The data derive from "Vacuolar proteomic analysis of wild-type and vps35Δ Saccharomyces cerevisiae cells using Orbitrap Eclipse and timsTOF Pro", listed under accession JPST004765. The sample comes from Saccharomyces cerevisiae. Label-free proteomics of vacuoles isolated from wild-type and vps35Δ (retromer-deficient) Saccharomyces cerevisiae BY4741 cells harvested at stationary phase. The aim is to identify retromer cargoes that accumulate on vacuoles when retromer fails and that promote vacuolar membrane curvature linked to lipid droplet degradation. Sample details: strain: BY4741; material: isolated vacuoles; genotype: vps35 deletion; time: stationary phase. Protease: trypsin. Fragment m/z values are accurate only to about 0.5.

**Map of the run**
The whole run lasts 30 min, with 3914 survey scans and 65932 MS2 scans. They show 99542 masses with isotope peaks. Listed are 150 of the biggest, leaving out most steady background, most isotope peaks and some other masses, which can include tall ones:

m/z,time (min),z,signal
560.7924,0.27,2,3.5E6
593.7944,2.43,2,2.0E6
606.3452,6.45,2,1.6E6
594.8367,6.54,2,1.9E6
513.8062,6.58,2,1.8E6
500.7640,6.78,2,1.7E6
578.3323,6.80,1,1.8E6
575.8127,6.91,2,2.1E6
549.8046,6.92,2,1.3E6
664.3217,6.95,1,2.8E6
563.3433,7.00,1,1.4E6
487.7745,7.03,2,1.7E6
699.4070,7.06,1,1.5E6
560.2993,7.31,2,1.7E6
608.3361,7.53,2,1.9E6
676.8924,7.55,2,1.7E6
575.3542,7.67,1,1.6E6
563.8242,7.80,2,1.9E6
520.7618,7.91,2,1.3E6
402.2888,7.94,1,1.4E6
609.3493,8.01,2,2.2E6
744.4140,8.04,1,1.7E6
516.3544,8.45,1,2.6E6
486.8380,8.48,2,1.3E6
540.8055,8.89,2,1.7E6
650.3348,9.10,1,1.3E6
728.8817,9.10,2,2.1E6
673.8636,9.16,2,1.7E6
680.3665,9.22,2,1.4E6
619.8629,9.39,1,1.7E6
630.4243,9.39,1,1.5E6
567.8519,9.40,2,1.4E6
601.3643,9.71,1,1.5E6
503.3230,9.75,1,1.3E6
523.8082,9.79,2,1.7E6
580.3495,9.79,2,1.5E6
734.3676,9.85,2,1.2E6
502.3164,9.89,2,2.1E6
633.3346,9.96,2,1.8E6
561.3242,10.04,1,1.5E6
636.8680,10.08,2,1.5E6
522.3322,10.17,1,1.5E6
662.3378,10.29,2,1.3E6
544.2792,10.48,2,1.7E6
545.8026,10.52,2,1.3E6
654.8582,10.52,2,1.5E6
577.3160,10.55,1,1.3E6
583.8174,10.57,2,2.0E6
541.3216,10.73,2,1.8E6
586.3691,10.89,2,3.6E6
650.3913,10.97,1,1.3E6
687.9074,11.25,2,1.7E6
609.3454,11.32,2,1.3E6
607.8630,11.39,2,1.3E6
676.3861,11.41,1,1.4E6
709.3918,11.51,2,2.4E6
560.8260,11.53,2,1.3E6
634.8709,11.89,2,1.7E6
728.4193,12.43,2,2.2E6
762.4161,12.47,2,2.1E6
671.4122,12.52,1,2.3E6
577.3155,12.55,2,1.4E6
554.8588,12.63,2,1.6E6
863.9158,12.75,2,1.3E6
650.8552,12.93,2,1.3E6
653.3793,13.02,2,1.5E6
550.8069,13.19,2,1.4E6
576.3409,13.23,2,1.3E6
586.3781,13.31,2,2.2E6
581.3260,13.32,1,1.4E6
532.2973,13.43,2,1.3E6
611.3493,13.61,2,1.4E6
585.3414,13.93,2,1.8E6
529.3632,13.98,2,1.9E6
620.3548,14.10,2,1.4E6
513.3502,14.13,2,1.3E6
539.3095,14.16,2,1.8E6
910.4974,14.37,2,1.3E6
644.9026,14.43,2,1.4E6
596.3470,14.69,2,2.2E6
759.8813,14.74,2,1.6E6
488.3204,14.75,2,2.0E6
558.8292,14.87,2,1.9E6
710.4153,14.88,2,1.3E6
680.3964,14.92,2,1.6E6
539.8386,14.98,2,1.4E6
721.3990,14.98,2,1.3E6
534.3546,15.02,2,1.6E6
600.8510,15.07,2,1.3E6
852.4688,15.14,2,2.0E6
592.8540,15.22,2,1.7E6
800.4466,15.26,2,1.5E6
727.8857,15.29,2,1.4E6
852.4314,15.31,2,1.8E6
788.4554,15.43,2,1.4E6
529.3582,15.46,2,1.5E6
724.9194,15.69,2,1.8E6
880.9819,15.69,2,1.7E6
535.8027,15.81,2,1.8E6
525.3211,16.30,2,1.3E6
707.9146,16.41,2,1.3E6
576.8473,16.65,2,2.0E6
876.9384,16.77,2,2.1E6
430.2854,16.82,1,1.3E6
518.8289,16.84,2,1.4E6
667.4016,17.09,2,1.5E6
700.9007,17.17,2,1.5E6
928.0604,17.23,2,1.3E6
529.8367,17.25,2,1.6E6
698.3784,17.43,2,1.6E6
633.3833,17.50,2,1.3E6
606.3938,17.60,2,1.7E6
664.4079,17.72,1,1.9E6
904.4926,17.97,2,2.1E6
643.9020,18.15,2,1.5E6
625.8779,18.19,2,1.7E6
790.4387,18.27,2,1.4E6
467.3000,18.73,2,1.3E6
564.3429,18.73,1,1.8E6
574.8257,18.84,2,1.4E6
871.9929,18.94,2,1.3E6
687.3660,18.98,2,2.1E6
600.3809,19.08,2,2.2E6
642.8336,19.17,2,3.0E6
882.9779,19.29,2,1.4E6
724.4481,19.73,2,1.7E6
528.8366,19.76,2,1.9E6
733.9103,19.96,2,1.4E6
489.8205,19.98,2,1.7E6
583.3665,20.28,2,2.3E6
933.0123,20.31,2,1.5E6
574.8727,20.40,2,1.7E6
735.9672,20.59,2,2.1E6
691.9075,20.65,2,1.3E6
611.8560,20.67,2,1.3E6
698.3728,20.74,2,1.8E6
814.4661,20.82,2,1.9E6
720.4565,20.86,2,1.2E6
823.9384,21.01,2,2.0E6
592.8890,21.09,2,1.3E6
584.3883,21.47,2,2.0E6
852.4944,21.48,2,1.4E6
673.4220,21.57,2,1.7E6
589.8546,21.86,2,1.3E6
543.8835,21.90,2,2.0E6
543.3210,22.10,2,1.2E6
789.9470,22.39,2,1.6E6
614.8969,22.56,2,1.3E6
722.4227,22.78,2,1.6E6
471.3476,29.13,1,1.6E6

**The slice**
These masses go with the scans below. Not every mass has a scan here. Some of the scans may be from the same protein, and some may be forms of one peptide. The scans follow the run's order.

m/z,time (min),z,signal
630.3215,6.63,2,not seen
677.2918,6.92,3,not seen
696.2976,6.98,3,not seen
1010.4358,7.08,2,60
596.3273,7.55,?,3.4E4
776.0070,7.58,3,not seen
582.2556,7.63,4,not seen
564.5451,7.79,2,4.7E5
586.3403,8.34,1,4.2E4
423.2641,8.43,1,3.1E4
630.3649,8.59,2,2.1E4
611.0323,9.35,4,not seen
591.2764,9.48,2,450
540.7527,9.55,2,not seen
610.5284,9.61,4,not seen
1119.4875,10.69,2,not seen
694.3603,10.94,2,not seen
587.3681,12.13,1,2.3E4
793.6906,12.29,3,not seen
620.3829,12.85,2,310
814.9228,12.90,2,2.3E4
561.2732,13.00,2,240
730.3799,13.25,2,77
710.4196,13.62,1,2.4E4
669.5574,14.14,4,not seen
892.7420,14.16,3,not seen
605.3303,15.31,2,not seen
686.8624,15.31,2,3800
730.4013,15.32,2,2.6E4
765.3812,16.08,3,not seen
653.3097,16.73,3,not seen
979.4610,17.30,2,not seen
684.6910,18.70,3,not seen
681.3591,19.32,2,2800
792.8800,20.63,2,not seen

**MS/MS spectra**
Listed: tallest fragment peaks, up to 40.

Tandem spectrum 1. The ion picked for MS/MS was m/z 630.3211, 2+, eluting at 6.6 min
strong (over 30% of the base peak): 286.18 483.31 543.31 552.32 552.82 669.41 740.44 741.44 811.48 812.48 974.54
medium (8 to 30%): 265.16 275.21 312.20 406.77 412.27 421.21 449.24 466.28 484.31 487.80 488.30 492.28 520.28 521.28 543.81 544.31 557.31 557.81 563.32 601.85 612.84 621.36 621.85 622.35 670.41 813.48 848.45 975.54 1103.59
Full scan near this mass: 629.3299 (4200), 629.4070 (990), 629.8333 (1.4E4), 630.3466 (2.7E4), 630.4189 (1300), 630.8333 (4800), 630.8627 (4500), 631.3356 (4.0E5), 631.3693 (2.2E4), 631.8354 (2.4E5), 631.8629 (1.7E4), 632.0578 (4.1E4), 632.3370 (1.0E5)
Best candidate: GVEYAAK[Carboxymethyl]AHQK (prob. 75%); or something else (prob. 25%)
From: Cerevisin (PRB1, P09232), if the peptide is right
Peaks accounted for: 275.21 [y2] | 286.18 [b3] | 412.27 [y3] | 421.21 [a4] | 449.24 [b4] | 466.28 [y4-NH3] | 483.31 [y4] | 484.31 [y4 iso1] | 487.80 [y8++] | 492.28 [a5] | 520.28 [b5] | 552.32 [y9++] | 557.31 [b10++] | 563.32 [a6] | 601.85 [y10++] | 621.36 [precursor-H2O++] | 669.41 [y5] | 670.41 [y5 iso1] | 740.44 [y6] | 741.44 [y6 iso1] | 811.48 [y7] | 812.48 [y7 iso1] | 848.45 [b8] | 974.54 [y8] | 975.54 [y8 iso1] | 1103.59 [y9]

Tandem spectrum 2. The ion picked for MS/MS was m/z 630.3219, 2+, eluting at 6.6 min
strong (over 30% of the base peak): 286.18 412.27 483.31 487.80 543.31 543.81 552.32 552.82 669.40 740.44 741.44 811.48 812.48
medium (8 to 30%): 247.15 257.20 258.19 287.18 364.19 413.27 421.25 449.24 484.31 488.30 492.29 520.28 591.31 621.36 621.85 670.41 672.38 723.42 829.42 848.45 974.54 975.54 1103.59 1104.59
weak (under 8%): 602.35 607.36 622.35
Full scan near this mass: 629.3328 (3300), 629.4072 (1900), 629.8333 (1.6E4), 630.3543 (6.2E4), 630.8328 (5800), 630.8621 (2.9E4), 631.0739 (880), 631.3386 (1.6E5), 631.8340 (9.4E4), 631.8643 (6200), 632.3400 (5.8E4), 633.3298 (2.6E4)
Best candidate: GVEYAAK[Carboxymethyl]AHQK (prob. 75%); or something else (prob. 25%)
From: Cerevisin (PRB1, P09232), if the peptide is right
Peaks accounted for: 257.20 [y2-H2O] | 258.19 [a3 or y2-NH3] | 286.18 [b3] | 412.27 [y3] | 413.27 [y3 iso1] | 421.25 [a4] | 449.24 [b4] | 483.31 [y4] | 484.31 [y4 iso1] | 487.80 [y8++] | 492.29 [a5] | 520.28 [b5] | 552.32 [y9++] | 591.31 [b6] | 621.36 [precursor-H2O++] | 669.40 [y5] | 670.41 [y5 iso1] | 723.42 [y6-NH3] | 740.44 [y6] | 741.44 [y6 iso1] | 811.48 [y7] | 812.48 [y7 iso1] | 848.45 [b8] | 974.54 [y8] | 975.54 [y8 iso1] | 1103.59 [y9] | 1104.59 [y9 iso1]

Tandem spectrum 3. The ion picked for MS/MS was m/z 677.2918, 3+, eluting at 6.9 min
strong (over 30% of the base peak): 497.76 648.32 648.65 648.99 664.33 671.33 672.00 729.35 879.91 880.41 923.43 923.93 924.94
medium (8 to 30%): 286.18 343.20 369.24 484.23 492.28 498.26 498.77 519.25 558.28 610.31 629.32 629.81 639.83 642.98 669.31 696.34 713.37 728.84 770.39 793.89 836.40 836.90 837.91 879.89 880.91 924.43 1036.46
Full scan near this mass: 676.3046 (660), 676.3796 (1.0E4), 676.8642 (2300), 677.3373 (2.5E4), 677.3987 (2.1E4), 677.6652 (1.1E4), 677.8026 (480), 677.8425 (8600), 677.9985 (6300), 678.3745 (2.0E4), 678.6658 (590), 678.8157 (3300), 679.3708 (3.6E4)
Best candidate: SPSSSQEAFDSHGNTEHGR (prob. 99%)
From: Vacuolar zinc transporter ZRC1 (ZRC1, P20107)
Peaks accounted for: 369.24 [y3] | 497.76 [y9++] | 498.26 [y4] | 558.28 [y15+++] | 648.65 [y18+++] | 664.33 [y12++] | 671.33 [precursor-H2O+++] | 696.34 [y6-NH3] | 713.37 [y6] | 728.84 [y13++] | 770.39 [y7] | 836.40 [y15++] | 879.91 [y16++] | 923.43 [y17++] | 1036.46 [b10]

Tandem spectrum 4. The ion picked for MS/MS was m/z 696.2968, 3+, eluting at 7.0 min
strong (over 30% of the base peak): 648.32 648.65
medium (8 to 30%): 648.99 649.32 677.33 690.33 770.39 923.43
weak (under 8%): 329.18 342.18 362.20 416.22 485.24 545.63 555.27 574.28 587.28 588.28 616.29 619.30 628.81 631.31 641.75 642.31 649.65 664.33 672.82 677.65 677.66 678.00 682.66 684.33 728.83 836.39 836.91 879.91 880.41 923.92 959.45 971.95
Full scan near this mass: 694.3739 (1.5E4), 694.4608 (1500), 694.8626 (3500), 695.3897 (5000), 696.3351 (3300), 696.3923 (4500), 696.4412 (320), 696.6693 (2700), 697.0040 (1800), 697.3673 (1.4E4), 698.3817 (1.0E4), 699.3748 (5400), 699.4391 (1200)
Relative to scan 3, this peptide measures about 57.02 Da heavier. Recurring here: scan 3's y7, y12++, y13++, y15++, y16++, y17++ and y18+++.
Best candidate: GSPSSSQEAFDSHGNTEHGR (prob. 90%)
From: Vacuolar zinc transporter ZRC1 (ZRC1, P20107)
Peaks accounted for: 329.18 [b4] | 416.22 [b5] | 485.24 [b6-H2O] | 555.27 [y10++] | 628.81 [y11++] | 631.31 [b7] | 648.32 [y18+++] | 664.33 [y12++] | 677.33 [y19+++] | 690.33 [precursor-H2O+++] | 728.83 [y13++] | 770.39 [y7] | 836.39 [y15++] | 879.91 [y16++] | 923.43 [y17++] | 971.95 [y18++]

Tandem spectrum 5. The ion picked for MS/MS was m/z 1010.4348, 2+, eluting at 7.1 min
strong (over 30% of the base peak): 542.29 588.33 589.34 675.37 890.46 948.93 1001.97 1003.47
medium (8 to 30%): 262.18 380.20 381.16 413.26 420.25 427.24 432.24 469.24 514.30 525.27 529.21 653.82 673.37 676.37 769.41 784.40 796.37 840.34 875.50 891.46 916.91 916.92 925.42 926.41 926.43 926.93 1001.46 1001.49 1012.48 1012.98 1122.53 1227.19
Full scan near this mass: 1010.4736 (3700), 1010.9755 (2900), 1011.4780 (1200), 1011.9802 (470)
Best candidate: VAAGNENQDAC[Carbamidomethyl]NTSPASADK (prob. 99%)
From: Cerevisin (PRB1, P09232)
Peaks accounted for: 262.18 [y2] | 413.26 [b5] | 420.25 [y4] | 514.30 [a6] | 525.27 [b6-NH3] | 542.29 [b6] | 588.33 [y6] | 675.37 [y7] | 676.37 [y7 iso1] | 784.40 [b8] | 890.46 [y9] | 891.46 [y9 iso1] | 925.42 [y18++] | 1001.46 [precursor-H2O++]

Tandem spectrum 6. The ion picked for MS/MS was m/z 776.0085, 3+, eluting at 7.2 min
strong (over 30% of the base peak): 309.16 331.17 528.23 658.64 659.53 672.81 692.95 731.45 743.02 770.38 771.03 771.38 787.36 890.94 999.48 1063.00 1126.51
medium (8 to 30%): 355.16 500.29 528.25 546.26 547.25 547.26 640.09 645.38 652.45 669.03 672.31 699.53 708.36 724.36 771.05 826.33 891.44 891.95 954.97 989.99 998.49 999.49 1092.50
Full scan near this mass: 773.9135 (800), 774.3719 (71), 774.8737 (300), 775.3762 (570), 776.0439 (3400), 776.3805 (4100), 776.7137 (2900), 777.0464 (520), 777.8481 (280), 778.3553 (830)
Best candidate: SNESQPLLNHDDHDHSHESK (prob. 90%)
From: Vacuolar zinc transporter ZRC1 (ZRC1, P20107)
Peaks accounted for: 331.17 [b3] | 500.29 [y4] | 528.23 [b5-H2O] | 546.26 [b5] | 672.31 [y11++] | 724.36 [y6] | 770.38 [precursor-H2O+++] | 890.94 [y15++] | 954.97 [y16++] | 998.49 [y17++] | 1063.00 [y18++]

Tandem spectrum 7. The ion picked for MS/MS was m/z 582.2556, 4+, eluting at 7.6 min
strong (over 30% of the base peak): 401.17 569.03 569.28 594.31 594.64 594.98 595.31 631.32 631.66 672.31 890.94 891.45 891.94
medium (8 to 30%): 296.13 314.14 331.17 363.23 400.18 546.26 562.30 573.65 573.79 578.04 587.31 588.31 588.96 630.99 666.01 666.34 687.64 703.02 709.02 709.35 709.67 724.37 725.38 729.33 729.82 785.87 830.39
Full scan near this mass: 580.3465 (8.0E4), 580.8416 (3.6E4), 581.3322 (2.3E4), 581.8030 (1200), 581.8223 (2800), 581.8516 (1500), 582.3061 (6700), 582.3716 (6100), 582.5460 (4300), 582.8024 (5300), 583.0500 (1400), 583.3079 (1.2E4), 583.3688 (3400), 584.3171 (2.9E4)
Same neutral mass as scan 6, at another charge and at about the same time. The peaks in common include scan 6's b3, b5, y6, y11++ and y15++.
Best candidate: SNESQPLLNHDDHDHSHESK (prob. 99%)
From: Vacuolar zinc transporter ZRC1 (ZRC1, P20107)
Peaks accounted for: 314.14 [b3-NH3] | 331.17 [b3] | 363.23 [y3] | 400.18 [b4-H2O] | 401.17 [b4-NH3] | 546.26 [b5] | 562.30 [y14+++] | 578.04 [precursor-H2O++++] | 587.31 [y5] | 594.31 [y15+++] | 666.34 [y17+++] | 672.31 [y11++] | 709.35 [y18+++] | 724.37 [y6] | 725.38 [y6 iso1] | 729.33 [y12++] | 785.87 [y13++] | 890.94 [y15++]

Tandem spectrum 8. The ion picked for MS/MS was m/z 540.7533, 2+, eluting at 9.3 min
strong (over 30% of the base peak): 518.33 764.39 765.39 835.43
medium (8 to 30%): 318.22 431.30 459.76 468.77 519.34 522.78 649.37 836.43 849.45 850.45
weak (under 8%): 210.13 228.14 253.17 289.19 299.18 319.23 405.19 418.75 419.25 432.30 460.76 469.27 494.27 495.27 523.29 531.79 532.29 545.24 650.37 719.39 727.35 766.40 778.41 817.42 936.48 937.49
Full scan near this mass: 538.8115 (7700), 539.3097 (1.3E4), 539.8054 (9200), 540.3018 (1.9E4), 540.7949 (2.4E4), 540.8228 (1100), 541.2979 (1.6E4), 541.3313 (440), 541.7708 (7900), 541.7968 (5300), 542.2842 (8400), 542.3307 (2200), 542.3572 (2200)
Best candidate: GSTAN[Deamidated]MSLGGGK (prob. 99%)
From: Cerevisin (PRB1, P09232)
Peaks accounted for: 228.14 [b3-H2O] | 289.19 [a4] | 299.18 [b4-H2O] | 318.22 [y4] | 431.30 [y5] | 459.76 [y10-H2O++] | 468.77 [y10++] | 518.33 [y6] | 519.34 [y6 iso1] | 531.79 [precursor-H2O++] | 545.24 [b6-H2O] | 649.37 [y7] | 764.39 [y8] | 765.39 [y8 iso1] | 817.42 [y9-H2O] | 835.43 [y9] | 836.43 [y9 iso1] | 849.45 [a10] | 936.48 [y10] | 937.49 [y10 iso1]

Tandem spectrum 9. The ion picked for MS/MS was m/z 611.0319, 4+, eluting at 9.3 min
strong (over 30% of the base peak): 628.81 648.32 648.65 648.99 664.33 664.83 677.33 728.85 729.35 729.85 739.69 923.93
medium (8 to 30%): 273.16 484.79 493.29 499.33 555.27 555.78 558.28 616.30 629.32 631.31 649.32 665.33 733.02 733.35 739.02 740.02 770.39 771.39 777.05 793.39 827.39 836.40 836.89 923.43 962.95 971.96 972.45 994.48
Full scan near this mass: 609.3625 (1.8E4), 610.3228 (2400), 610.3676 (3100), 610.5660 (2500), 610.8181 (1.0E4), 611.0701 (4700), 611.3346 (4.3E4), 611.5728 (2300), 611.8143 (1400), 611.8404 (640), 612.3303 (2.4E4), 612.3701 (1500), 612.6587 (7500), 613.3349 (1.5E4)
Compared with scan 4, this peptide measures about 354.23 Da heavier. The peaks in common include scan 4's y10++, y11++, y12++, y13++, y17++, y18++, y18+++ and y19+++.
Best candidate: IIAGGSPSSSQEAFDSHGNTEHGR (prob. 99%)
From: Vacuolar zinc transporter ZRC1 (ZRC1, P20107)
Peaks accounted for: 499.33 [b6] | 555.27 [y10++] | 616.30 [y17+++] | 628.81 [y11++] | 648.65 [y18+++] | 664.33 [y12++] | 677.33 [y19+++] | 728.85 [y13++] | 770.39 [y7 or b9] | 777.05 [y23+++] | 827.39 [b17-H2O++ or y15-H2O++] | 836.40 [y15++ or b17++] | 923.43 [y17++] | 971.96 [y18++] | 994.48 [y9]

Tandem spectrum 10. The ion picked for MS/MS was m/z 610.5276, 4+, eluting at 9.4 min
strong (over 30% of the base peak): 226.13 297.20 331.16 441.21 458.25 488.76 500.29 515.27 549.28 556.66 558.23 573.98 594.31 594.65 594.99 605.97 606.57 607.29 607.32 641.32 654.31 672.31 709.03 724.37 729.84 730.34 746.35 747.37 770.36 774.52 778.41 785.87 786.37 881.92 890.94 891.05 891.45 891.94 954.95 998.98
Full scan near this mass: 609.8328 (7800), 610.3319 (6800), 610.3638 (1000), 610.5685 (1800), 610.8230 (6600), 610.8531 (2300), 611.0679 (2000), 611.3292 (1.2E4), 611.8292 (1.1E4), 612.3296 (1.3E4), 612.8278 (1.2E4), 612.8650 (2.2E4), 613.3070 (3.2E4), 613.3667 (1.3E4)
Relative to scan 6, this peptide measures about 113.08 Da heavier. The peaks in common include that scan's y4, y6, y11++, y15++ and y16++.
Best candidate: LSNESQPLLNHDDHDHSHESK (prob. 90%)
From: Vacuolar zinc transporter ZRC1 (ZRC1, P20107)
Peaks accounted for: 500.29 [y4] | 549.28 [b10++] | 672.31 [y11++] | 724.37 [y6] | 785.87 [y13++] | 890.94 [y15++] | 954.95 [y16++]

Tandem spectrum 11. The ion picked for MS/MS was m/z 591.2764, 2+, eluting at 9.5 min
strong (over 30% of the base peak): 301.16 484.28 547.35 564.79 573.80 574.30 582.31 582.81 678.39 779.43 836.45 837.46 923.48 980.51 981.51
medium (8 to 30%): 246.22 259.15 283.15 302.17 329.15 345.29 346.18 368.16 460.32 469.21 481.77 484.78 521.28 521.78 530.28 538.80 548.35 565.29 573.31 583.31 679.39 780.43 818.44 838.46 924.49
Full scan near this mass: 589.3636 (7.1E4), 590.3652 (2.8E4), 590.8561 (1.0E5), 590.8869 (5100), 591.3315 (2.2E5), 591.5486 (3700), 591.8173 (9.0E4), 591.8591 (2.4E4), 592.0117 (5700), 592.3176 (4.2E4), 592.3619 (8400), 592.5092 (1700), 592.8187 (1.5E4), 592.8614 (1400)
Best candidate: SNGSGTMSDVVK (prob. 99%)
From: Cerevisin (PRB1, P09232)
Peaks accounted for: 246.22 [y2] | 259.15 [b3] | 329.15 [b4-NH3] | 345.29 [y3] | 346.18 [b4] | 460.32 [y4] | 481.77 [y10-H2O++] | 530.28 [y5-NH3] | 538.80 [y11-H2O++] | 547.35 [y5] | 548.35 [y5 iso1] | 582.31 [precursor-H2O++] | 678.39 [y6] | 679.39 [y6 iso1] | 779.43 [y7] | 780.43 [y7 iso1] | 818.44 [y8-H2O] | 836.45 [y8] | 837.46 [y8 iso1] | 923.48 [y9] | 924.49 [y9 iso1] | 980.51 [y10] | 981.51 [y10 iso1]

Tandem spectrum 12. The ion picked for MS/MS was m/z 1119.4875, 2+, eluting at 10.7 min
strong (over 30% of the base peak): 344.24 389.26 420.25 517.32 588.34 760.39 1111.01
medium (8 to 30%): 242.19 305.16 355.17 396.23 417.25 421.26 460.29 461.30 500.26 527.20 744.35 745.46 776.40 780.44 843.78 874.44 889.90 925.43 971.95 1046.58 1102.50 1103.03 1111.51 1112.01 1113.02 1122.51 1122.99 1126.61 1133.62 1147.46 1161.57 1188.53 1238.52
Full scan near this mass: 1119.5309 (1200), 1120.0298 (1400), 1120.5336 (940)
Against scan 5, this peptide measures about 218.11 Da heavier. Recurring here: scan 5's y4, y6 and y18++. Shifted by that mass: scan 5's b6 to 760.39 (b8 here).
Best candidate: FAVAAGNENQDAC[Carbamidomethyl]NTSPASADK (prob. 90%)
From: Cerevisin (PRB1, P09232)
Peaks accounted for: 389.26 [b4] | 420.25 [y4] | 421.26 [y4 iso1] | 460.29 [b5] | 500.26 [b6-NH3] | 517.32 [b6] | 588.34 [y6] | 760.39 [b8] | 776.40 [y8] | 874.44 [b9] | 889.90 [y17++] | 925.43 [y18++] | 1188.53 [b12]

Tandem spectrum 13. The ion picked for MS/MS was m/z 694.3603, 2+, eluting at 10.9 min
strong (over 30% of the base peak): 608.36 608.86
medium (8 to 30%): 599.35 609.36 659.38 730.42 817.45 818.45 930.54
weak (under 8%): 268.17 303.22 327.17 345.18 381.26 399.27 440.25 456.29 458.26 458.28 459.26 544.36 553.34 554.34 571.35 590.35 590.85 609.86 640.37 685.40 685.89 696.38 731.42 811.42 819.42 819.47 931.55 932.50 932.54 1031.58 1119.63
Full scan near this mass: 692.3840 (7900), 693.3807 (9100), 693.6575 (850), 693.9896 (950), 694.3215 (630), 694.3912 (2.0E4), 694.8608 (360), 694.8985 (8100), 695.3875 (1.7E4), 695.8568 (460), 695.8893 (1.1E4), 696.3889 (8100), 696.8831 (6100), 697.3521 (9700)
Best candidate: ATPSTISADQIQR (prob. 99%)
From: Vacuolar zinc transporter ZRC1 (ZRC1, P20107)
Peaks accounted for: 303.22 [y2] | 399.27 [y3-NH3] | 440.25 [b5-H2O] | 458.26 [b5] | 544.36 [y4] | 553.34 [b6-H2O] | 571.35 [b6] | 599.35 [y11-H2O++] | 608.36 [y11++] | 640.37 [b7-H2O] | 659.38 [y5] | 685.40 [precursor-H2O++] | 730.42 [y6] | 731.42 [y6 iso1] | 817.45 [y7] | 818.45 [y7 iso1] | 930.54 [y8] | 931.55 [y8 iso1] | 1031.58 [y9]

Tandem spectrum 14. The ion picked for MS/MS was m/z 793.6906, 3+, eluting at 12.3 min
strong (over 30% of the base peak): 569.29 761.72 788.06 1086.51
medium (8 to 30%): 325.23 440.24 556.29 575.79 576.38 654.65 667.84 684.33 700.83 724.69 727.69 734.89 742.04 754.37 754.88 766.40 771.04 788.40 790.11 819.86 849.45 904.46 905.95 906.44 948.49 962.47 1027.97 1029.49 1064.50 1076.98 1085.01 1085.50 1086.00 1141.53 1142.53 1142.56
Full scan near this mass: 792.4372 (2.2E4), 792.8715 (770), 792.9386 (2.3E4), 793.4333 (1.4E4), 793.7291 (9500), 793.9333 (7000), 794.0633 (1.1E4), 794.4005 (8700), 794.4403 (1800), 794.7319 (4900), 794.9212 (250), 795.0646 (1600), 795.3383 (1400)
Best candidate: PLNDEDLDGNGHGTHC[Carbamidomethyl]AGTIASK (prob. 90%)
From: Cerevisin (PRB1, P09232)
Peaks accounted for: 325.23 [b3] | 440.24 [b4] | 569.29 [b5] | 576.38 [y6] | 667.84 [b13++] | 684.33 [b6] | 761.72 [y22+++] | 788.06 [precursor-H2O+++] | 905.95 [y18++] | 1027.97 [y20++] | 1064.50 [b21-H2O++] | 1085.01 [y21++] | 1141.53 [y22++]

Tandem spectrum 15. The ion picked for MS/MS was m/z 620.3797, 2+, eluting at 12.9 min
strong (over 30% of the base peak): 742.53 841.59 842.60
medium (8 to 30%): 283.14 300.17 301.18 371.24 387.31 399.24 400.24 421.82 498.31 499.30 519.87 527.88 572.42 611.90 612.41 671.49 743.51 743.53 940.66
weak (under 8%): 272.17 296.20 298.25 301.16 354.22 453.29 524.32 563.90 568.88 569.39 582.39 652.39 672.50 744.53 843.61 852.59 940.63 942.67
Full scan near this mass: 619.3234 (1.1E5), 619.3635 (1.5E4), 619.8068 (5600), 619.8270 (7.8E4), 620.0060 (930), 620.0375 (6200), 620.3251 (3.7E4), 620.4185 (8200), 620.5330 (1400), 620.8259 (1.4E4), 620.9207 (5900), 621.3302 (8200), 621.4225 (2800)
Best candidate: NANVVAVK[Carbamidomethyl]VLR (prob. 90%)
From: Cerevisin (PRB1, P09232)
Peaks accounted for: 272.17 [a3] | 283.14 [b3-NH3] | 300.17 [b3] | 371.24 [a4] | 387.31 [y3] | 399.24 [b4] | 400.24 [b4 iso1] | 498.31 [b5] | 527.88 [y9++] | 569.39 [b6] | 572.42 [y4] | 671.49 [y5] | 672.50 [y5 iso1] | 742.53 [y6] | 743.51 [y6 iso1] | 841.59 [y7] | 842.60 [y7 iso1] | 940.66 [y8]

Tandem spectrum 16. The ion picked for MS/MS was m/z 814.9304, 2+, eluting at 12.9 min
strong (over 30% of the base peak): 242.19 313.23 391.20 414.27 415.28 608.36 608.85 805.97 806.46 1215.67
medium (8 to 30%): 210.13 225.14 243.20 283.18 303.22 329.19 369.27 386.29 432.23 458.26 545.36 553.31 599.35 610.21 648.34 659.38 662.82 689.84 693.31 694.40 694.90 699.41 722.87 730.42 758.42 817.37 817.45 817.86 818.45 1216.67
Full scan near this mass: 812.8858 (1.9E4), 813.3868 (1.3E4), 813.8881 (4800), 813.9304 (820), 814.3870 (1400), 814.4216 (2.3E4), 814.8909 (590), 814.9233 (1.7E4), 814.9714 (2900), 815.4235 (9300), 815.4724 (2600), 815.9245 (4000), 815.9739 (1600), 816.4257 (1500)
Against scan 13, this peptide measures about 241.14 Da heavier. The peaks in common include that scan's y2, y5, y6, y7 and y11++. Shifted by that mass: that scan's b5 to 699.41 (b7 here).
Best candidate: LQATPSTISADQIQR (prob. 99%)
From: Vacuolar zinc transporter ZRC1 (ZRC1, P20107)
Peaks accounted for: 225.14 [b2-NH3] | 242.19 [b2] | 303.22 [y2] | 313.23 [b3] | 386.29 [a4] | 414.27 [b4] | 599.35 [y11-H2O++] | 608.36 [y11++] | 659.38 [y5] | 694.40 [y13++] | 699.41 [b7] | 730.42 [y6] | 758.42 [y14++] | 805.97 [precursor-H2O++] | 817.45 [y7] | 1215.67 [y11] | 1216.67 [y11 iso1]

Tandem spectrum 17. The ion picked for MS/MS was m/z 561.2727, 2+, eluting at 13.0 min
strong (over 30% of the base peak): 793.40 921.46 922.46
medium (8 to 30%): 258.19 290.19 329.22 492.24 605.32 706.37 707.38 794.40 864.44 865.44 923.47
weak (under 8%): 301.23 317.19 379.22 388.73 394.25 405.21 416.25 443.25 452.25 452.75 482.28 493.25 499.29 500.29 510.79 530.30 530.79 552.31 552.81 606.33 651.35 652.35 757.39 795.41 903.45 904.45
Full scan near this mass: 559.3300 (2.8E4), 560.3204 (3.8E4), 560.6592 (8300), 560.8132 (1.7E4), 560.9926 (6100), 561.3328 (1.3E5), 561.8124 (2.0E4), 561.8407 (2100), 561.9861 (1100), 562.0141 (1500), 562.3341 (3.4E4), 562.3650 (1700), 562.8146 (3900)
Best candidate: TVGASTLSDDR (prob. 99%)
From: Cerevisin (PRB1, P09232)
Peaks accounted for: 258.19 [b3] | 290.19 [y2] | 301.23 [a4] | 329.22 [b4] | 405.21 [y3] | 416.25 [b5] | 492.24 [y4] | 493.25 [y4 iso1] | 499.29 [b6-H2O] | 510.79 [y10++] | 552.31 [precursor-H2O++] | 605.32 [y5] | 606.33 [y5 iso1] | 706.37 [y6] | 707.38 [y6 iso1] | 793.40 [y7] | 794.40 [y7 iso1] | 864.44 [y8] | 865.44 [y8 iso1] | 903.45 [y9-H2O] | 921.46 [y9] | 922.46 [y9 iso1]

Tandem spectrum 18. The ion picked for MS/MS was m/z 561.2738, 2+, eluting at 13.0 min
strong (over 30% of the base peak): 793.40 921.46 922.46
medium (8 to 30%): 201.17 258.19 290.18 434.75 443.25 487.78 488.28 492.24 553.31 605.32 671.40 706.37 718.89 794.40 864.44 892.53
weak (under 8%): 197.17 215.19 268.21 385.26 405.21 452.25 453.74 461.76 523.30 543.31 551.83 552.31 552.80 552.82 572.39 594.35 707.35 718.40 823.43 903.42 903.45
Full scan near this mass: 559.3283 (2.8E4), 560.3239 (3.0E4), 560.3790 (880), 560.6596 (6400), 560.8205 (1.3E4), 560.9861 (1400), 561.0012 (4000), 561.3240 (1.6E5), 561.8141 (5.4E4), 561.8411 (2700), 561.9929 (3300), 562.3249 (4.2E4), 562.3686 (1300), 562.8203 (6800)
The same precursor as scan 17 and at about the same time. Recurring here: scan 17's y2, y3, y4, y5, y6, y7, y8 and y9.
Best candidate: TVGASTLSDDR (prob. 99%)
From: Cerevisin (PRB1, P09232)
Peaks accounted for: 201.17 [b2] | 258.19 [b3] | 290.18 [y2] | 405.21 [y3] | 452.25 [y9-H2O++] | 492.24 [y4] | 552.31 [precursor-H2O++] | 605.32 [y5] | 706.37 [y6] | 707.35 [y6 iso1] | 793.40 [y7] | 794.40 [y7 iso1] | 864.44 [y8] | 903.45 [y9-H2O] | 921.46 [y9] | 922.46 [y9 iso1]

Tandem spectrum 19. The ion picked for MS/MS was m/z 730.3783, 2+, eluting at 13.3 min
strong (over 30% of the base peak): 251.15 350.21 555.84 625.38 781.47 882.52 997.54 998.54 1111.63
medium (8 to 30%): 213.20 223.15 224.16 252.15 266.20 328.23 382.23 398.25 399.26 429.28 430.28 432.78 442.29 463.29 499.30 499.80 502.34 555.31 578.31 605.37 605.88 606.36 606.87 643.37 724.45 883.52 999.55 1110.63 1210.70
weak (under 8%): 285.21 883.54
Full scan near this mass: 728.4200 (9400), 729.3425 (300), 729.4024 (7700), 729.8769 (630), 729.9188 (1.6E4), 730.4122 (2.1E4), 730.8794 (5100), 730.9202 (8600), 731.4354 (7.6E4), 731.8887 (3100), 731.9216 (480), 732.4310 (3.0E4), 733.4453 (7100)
Best candidate: SYVIDTGVNINHK (prob. 99%)
From: Cerevisin (PRB1, P09232)
Peaks accounted for: 223.15 [a2] | 251.15 [b2] | 266.20 [y2-H2O] | 350.21 [b3] | 398.25 [y3] | 432.78 [y8-H2O++] | 463.29 [b4] | 499.30 [y9++] | 555.84 [y10++] | 578.31 [b5] | 605.37 [y11++] | 625.38 [y5] | 724.45 [y6] | 781.47 [y7] | 882.52 [y8] | 883.52 [y8 iso1] | 997.54 [y9] | 998.54 [y9 iso1] | 1110.63 [y10]

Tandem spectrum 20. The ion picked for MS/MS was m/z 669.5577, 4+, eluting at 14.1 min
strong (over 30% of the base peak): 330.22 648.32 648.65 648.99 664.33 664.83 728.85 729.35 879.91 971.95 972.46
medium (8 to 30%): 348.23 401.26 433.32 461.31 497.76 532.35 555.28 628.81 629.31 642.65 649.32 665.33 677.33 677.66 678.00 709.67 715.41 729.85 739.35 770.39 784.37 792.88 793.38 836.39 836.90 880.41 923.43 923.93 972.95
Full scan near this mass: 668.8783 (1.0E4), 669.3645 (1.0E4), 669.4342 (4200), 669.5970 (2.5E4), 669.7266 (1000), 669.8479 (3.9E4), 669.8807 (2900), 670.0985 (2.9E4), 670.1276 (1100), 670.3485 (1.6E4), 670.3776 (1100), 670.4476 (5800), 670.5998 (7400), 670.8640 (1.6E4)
Against scan 9, this peptide measures about 234.10 Da heavier. The peaks in common include scan 9's y10++, y11++, y12++, y13++, y17++, y18++, y18+++ and y19+++.
Best candidate: FSIIAGGSPSSSQEAFDSHGNTEHGR (prob. 99%)
From: Vacuolar zinc transporter ZRC1 (ZRC1, P20107)
Peaks accounted for: 330.22 [b3-H2O] | 348.23 [b3] | 433.32 [a4] | 461.31 [b4] | 497.76 [y9++] | 532.35 [b5] | 555.28 [y10++] | 628.81 [y11++] | 648.32 [y18+++] | 664.33 [y12++] | 677.66 [y19+++] | 715.41 [b8-H2O or y21+++] | 728.85 [y13++] | 739.35 [y22+++] | 770.39 [y7] | 792.88 [y14++] | 836.39 [y15++] | 879.91 [y16++] | 923.43 [y17++] | 971.95 [y18++]

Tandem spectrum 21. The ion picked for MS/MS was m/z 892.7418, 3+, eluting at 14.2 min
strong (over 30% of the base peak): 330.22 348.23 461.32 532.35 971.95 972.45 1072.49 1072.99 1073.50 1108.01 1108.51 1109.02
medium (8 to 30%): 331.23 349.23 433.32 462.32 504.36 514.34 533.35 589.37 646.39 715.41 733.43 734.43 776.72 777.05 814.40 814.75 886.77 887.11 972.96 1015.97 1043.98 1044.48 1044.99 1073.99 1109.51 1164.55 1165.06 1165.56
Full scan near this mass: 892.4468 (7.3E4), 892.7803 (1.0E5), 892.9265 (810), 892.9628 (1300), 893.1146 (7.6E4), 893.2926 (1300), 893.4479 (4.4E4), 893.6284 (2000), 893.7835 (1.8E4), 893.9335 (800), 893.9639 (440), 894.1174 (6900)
Best candidate: FSIIAGGSPSSSQEAFDSHGNTEHGR as its M+1 isotope (prob. 85%); or something else (prob. 15%)
From: Vacuolar zinc transporter ZRC1 (ZRC1, P20107)
Peaks accounted for: 330.22 [b3-H2O] | 348.23 [b3] | 433.32 [a4] | 461.32 [b4] | 462.32 [b4 iso1] | 504.36 [a5] | 514.34 [b5-H2O] | 532.35 [b5] | 533.35 [b5 iso1] | 589.37 [b6] | 646.39 [b7] | 715.41 [b8-H2O or y21+++] | 733.43 [b8] | 734.43 [b8 iso1] | 777.05 [y23+++] | 814.75 [y24+++] | 886.77 [precursor-H2O+++] | 971.95 [y18++] | 1043.98 [y20++] | 1072.49 [y21++] | 1108.01 [y22++] | 1109.51 [y10] | 1164.55 [y23++]

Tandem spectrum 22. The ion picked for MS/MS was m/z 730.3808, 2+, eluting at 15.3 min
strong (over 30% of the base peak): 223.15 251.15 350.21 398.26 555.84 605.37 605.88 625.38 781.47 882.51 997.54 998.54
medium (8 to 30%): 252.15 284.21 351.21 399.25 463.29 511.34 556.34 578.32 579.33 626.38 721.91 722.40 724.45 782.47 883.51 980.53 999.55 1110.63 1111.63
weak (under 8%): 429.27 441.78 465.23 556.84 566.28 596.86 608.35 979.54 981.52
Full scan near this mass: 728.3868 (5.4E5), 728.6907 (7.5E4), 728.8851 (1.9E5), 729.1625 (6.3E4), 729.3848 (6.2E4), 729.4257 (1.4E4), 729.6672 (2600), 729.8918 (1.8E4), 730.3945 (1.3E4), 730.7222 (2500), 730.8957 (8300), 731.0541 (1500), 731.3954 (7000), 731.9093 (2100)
The same precursor as scan 19, but 2 min later. Recurring here: that scan's y5, y6, y7, y8, y9, y10, y10++ and y11++.
Best candidate: SYVIDTGVNINHK (prob. 99%)
From: Cerevisin (PRB1, P09232)
Peaks accounted for: 223.15 [a2] | 251.15 [b2] | 284.21 [y2] | 350.21 [b3] | 351.21 [b3 iso1] | 398.26 [y3] | 399.25 [y3 iso1] | 441.78 [y8++] | 463.29 [b4] | 511.34 [y4] | 555.84 [y10++] | 578.32 [b5] | 605.37 [y11++] | 608.35 [y5-NH3] | 625.38 [y5] | 724.45 [y6] | 781.47 [y7] | 882.51 [y8] | 883.51 [y8 iso1] | 979.54 [y9-H2O] | 980.53 [y9-NH3] | 981.52 [y9-NH3 iso1] | 997.54 [y9] | 998.54 [y9 iso1] | 1110.63 [y10] | 1111.63 [y10 iso1]

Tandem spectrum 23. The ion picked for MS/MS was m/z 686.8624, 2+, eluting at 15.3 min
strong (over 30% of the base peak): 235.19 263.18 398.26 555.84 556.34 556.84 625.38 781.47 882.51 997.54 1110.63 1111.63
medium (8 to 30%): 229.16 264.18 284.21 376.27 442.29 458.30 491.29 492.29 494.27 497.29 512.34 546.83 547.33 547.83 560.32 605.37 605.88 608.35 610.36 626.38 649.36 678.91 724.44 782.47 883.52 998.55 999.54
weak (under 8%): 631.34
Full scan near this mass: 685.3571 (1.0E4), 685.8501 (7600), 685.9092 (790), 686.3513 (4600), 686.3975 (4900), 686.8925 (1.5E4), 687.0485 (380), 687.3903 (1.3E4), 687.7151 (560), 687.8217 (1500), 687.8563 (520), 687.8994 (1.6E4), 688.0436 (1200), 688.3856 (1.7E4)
Relative to scan 19, the neutral mass is about 87.03 Da lighter. Shared peaks include scan 19's y3, y5, y6, y7, y8, y9, y10 and y10++. Moved by the same mass: that scan's b3 to 263.18 (b2 here), b4 to 376.27 (b3 here), b5 to 491.29 (b4 here).
Best candidate: YVIDTGVNINHK (prob. 99%)
From: Cerevisin (PRB1, P09232)
Peaks accounted for: 235.19 [a2] | 263.18 [b2] | 284.21 [y2] | 376.27 [b3] | 398.26 [y3] | 491.29 [b4] | 494.27 [y4-NH3] | 546.83 [y10-H2O++] | 555.84 [y10++] | 608.35 [y5-NH3] | 625.38 [y5] | 626.38 [y5 iso1] | 631.34 [b6-H2O] | 649.36 [b6] | 724.44 [y6] | 781.47 [y7] | 782.47 [y7 iso1] | 882.51 [y8] | 883.52 [y8 iso1] | 997.54 [y9] | 998.55 [y9 iso1] | 1110.63 [y10] | 1111.63 [y10 iso1]

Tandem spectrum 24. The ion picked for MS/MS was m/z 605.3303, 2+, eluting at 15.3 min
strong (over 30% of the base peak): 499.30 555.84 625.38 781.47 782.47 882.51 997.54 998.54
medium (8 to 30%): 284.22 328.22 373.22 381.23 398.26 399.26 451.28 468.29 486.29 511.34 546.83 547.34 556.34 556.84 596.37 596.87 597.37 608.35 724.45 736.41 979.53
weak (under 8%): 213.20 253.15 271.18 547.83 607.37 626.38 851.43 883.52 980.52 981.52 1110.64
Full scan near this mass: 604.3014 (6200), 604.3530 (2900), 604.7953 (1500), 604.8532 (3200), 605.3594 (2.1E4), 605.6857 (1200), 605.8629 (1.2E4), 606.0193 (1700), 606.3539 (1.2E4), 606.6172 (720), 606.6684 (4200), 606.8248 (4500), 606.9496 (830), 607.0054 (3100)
Relative to scan 23, the neutral mass is about 163.06 Da lighter. Shared peaks include scan 23's y3, y5, y6, y7, y8, y9, y10 and y10++. Shifted by that mass: scan 23's b3 to 213.20 (b2 here), b4 to 328.22 (b3 here), b6 to 486.29 (b5 here).
Best candidate: VIDTGVNINHK (prob. 99%)
From: Cerevisin (PRB1, P09232)
Peaks accounted for: 213.20 [b2] | 284.22 [y2] | 328.22 [b3] | 381.23 [y3-NH3] | 398.26 [y3] | 399.26 [y3 iso1] | 468.29 [b5-H2O] | 486.29 [b5] | 499.30 [y9++] | 511.34 [y4] | 546.83 [y10-H2O++] | 555.84 [y10++] | 596.37 [precursor-H2O++] | 607.37 [y5-H2O] | 608.35 [y5-NH3] | 625.38 [y5] | 626.38 [y5 iso1] | 724.45 [y6] | 781.47 [y7] | 882.51 [y8] | 883.52 [y8 iso1] | 979.53 [y9-H2O] | 997.54 [y9] | 998.54 [y9 iso1] | 1110.64 [y10]

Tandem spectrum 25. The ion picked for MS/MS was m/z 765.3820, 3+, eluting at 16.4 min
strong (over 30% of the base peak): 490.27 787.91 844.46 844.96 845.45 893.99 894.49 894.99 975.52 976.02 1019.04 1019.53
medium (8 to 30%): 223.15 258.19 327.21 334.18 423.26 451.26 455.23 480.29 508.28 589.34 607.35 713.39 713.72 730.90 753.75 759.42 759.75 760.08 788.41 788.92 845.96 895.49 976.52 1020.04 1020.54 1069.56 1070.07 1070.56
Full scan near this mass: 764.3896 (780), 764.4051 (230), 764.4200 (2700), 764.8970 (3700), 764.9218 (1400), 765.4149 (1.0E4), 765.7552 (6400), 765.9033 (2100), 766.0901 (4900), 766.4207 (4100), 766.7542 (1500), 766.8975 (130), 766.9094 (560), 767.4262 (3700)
Best candidate: GVTSYVIDTGVNINHK[Carboxymethyl]DFEK (prob. 30%); or something else (prob. 70%)
From: Cerevisin (PRB1, P09232), if the peptide is right
Peaks accounted for: 258.19 [b3] | 327.21 [b4-H2O] | 423.26 [y3] | 480.29 [a5] | 490.27 [b5-H2O] | 508.28 [b5] | 589.34 [b6-H2O] | 607.35 [b6] | 713.72 [y18+++] | 759.75 [precursor-H2O+++] | 787.91 [y13++] | 844.46 [y14++] | 893.99 [y15++] | 975.52 [y7] | 1019.04 [y17++] | 1069.56 [y18++] | 1070.56 [y8-H2O]

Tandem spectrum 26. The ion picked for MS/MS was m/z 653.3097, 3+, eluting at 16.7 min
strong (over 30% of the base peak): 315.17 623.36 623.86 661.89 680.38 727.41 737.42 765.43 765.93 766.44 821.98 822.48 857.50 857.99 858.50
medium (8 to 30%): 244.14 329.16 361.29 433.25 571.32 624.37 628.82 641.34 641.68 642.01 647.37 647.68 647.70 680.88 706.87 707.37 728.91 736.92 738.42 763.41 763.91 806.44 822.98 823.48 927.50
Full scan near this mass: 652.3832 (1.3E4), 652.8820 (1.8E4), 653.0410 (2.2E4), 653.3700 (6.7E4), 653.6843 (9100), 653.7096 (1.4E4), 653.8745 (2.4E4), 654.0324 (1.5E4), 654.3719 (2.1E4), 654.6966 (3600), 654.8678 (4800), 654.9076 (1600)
Best candidate: SNGSGTMSDVVK[Carboxymethyl]GVEYAAK (prob. 25%); or something else (prob. 75%)
From: Cerevisin (PRB1, P09232), if the peptide is right
Peaks accounted for: 329.16 [b4-NH3] | 647.70 [precursor-H2O+++] | 680.38 [y6] | 737.42 [y7] | 738.42 [y7 iso1]

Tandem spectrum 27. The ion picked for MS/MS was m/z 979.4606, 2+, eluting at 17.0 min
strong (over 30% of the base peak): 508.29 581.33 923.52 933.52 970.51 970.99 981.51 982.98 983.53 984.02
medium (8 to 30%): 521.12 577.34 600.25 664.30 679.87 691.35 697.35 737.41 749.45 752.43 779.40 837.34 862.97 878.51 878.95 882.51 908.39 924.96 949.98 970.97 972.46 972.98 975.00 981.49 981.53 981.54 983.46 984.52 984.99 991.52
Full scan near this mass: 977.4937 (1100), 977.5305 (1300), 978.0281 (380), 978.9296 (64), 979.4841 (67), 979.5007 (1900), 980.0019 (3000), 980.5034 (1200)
Best candidate: SNGSGTMSDVVK[Carboxymethyl]GVEYAAK (prob. 40%); or something else (prob. 60%)
From: Cerevisin (PRB1, P09232), if the peptide is right
Peaks accounted for: 581.33 [y5] | 737.41 [y7] | 837.34 [b9] | 878.95 [y17++] | 923.52 [y8] | 970.51 [precursor-H2O++]

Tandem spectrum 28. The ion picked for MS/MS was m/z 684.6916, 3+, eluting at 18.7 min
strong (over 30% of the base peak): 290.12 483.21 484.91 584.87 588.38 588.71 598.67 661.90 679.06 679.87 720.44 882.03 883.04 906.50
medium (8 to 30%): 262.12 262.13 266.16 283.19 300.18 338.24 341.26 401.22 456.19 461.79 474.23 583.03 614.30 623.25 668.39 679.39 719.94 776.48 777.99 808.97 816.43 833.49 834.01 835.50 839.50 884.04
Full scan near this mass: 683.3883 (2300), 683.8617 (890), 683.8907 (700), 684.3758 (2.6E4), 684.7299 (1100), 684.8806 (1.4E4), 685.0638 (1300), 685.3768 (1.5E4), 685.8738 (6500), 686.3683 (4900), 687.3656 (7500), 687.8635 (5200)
Best candidate: unidentified

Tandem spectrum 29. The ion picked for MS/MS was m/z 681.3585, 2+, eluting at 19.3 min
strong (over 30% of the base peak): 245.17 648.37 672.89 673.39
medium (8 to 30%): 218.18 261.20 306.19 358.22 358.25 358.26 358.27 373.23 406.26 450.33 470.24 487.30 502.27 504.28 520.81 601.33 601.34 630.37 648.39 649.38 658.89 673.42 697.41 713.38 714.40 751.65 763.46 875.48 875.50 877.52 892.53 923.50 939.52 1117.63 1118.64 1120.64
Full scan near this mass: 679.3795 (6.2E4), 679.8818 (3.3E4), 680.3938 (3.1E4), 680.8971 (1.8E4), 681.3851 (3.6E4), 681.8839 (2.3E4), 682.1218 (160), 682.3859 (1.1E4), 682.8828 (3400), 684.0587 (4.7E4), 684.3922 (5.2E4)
Best candidate: PFIENLPQEFK (prob. 99%)
From: NADP-dependent 3-hydroxy acid dehydrogenase (YMR226C, Q05016)
Peaks accounted for: 245.17 [b2] | 358.26 [b3] | 406.26 [y3-NH3] | 487.30 [b4] | 601.33 [b5] | 630.37 [y5-H2O] | 648.37 [y5] | 697.41 [b6-NH3] | 875.50 [y7] | 939.52 [b8] | 1117.63 [y9]

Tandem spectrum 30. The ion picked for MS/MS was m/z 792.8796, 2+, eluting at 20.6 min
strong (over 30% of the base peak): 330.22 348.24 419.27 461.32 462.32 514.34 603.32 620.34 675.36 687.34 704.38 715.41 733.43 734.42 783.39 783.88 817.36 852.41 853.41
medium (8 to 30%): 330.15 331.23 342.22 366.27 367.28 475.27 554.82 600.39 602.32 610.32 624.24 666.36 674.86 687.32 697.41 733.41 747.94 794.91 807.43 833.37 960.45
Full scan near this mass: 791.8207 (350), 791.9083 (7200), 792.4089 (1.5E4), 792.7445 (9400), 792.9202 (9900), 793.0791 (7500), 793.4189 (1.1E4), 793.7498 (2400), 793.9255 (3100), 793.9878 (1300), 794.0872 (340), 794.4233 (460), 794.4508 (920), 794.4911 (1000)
Best candidate: FSIIAGGSPSSSQEAF (prob. 40%); or something else (prob. 60%)
From: Vacuolar zinc transporter ZRC1 (ZRC1, P20107), if the peptide is right
Peaks accounted for: 330.22 [b3-H2O] | 348.24 [b3] | 366.27 [y3] | 461.32 [b4] | 514.34 [b5-H2O] | 715.41 [b8-H2O] | 733.43 [b8] | 734.42 [b8 iso1] | 783.39 [precursor-H2O++] | 852.41 [y8] | 853.41 [y8 iso1]

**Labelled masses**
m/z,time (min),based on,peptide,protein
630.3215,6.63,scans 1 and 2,GVEYAAK[Carboxymethyl]AHQK (uncertain),"PRB1, if the peptide is right"
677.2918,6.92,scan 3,SPSSSQEAFDSHGNTEHGR,ZRC1
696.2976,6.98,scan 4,GSPSSSQEAFDSHGNTEHGR,ZRC1
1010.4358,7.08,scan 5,VAAGNENQDAC[Carbamidomethyl]NTSPASADK,PRB1
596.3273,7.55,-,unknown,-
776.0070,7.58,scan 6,SNESQPLLNHDDHDHSHESK,ZRC1
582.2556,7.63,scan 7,SNESQPLLNHDDHDHSHESK,ZRC1
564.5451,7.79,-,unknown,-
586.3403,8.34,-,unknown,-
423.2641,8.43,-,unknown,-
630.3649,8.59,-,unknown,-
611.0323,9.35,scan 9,IIAGGSPSSSQEAFDSHGNTEHGR,ZRC1
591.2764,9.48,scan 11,SNGSGTMSDVVK,PRB1
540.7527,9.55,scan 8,GSTAN[Deamidated]MSLGGGK,PRB1
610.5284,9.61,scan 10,LSNESQPLLNHDDHDHSHESK,ZRC1
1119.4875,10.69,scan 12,FAVAAGNENQDAC[Carbamidomethyl]NTSPASADK,PRB1
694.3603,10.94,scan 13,ATPSTISADQIQR,ZRC1
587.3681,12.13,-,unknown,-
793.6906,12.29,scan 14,PLNDEDLDGNGHGTHC[Carbamidomethyl]AGTIASK,PRB1
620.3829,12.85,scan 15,NANVVAVK[Carbamidomethyl]VLR,PRB1
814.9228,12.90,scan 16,LQATPSTISADQIQR,ZRC1
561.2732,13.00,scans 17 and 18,TVGASTLSDDR,PRB1
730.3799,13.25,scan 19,SYVIDTGVNINHK,PRB1
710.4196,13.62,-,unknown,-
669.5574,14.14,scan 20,FSIIAGGSPSSSQEAFDSHGNTEHGR,ZRC1
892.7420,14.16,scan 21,FSIIAGGSPSSSQEAFDSHGNTEHGR as its M+1 isotope,ZRC1
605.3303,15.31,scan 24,VIDTGVNINHK,PRB1
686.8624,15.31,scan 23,YVIDTGVNINHK,PRB1
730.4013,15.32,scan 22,SYVIDTGVNINHK,PRB1
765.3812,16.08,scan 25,GVTSYVIDTGVNINHK[Carboxymethyl]DFEK (only a guess),"PRB1, if the peptide is right"
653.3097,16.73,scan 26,SNGSGTMSDVVK[Carboxymethyl]GVEYAAK (only a guess),"PRB1, if the peptide is right"
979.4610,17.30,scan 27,SNGSGTMSDVVK[Carboxymethyl]GVEYAAK (only a guess),"PRB1, if the peptide is right"
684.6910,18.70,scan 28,unknown,-
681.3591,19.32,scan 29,PFIENLPQEFK,YMR226C
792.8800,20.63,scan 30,FSIIAGGSPSSSQEAF (only a guess),"ZRC1, if the peptide is right"

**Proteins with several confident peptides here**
- Scans 3, 4, 6, 7, 9, 10, 13, 16, 20 and 21: 8 peptides of Vacuolar zinc transporter ZRC1 (ZRC1, P20107). These scans cover residues 203-223, 295-309 and 386-411 of its 442 residues. Scan 30 may belong here too.
- Scans 5, 8, 11, 12, 14, 15, 17, 18, 19, 22, 23 and 24: 10 peptides of Cerevisin (PRB1, P09232). These scans cover residues 321-333, 346-368, 375-397, 419-430, 448-469 and 472-482 of its 635 residues. Scans 1, 2, 25, 26 and 27 may belong here too.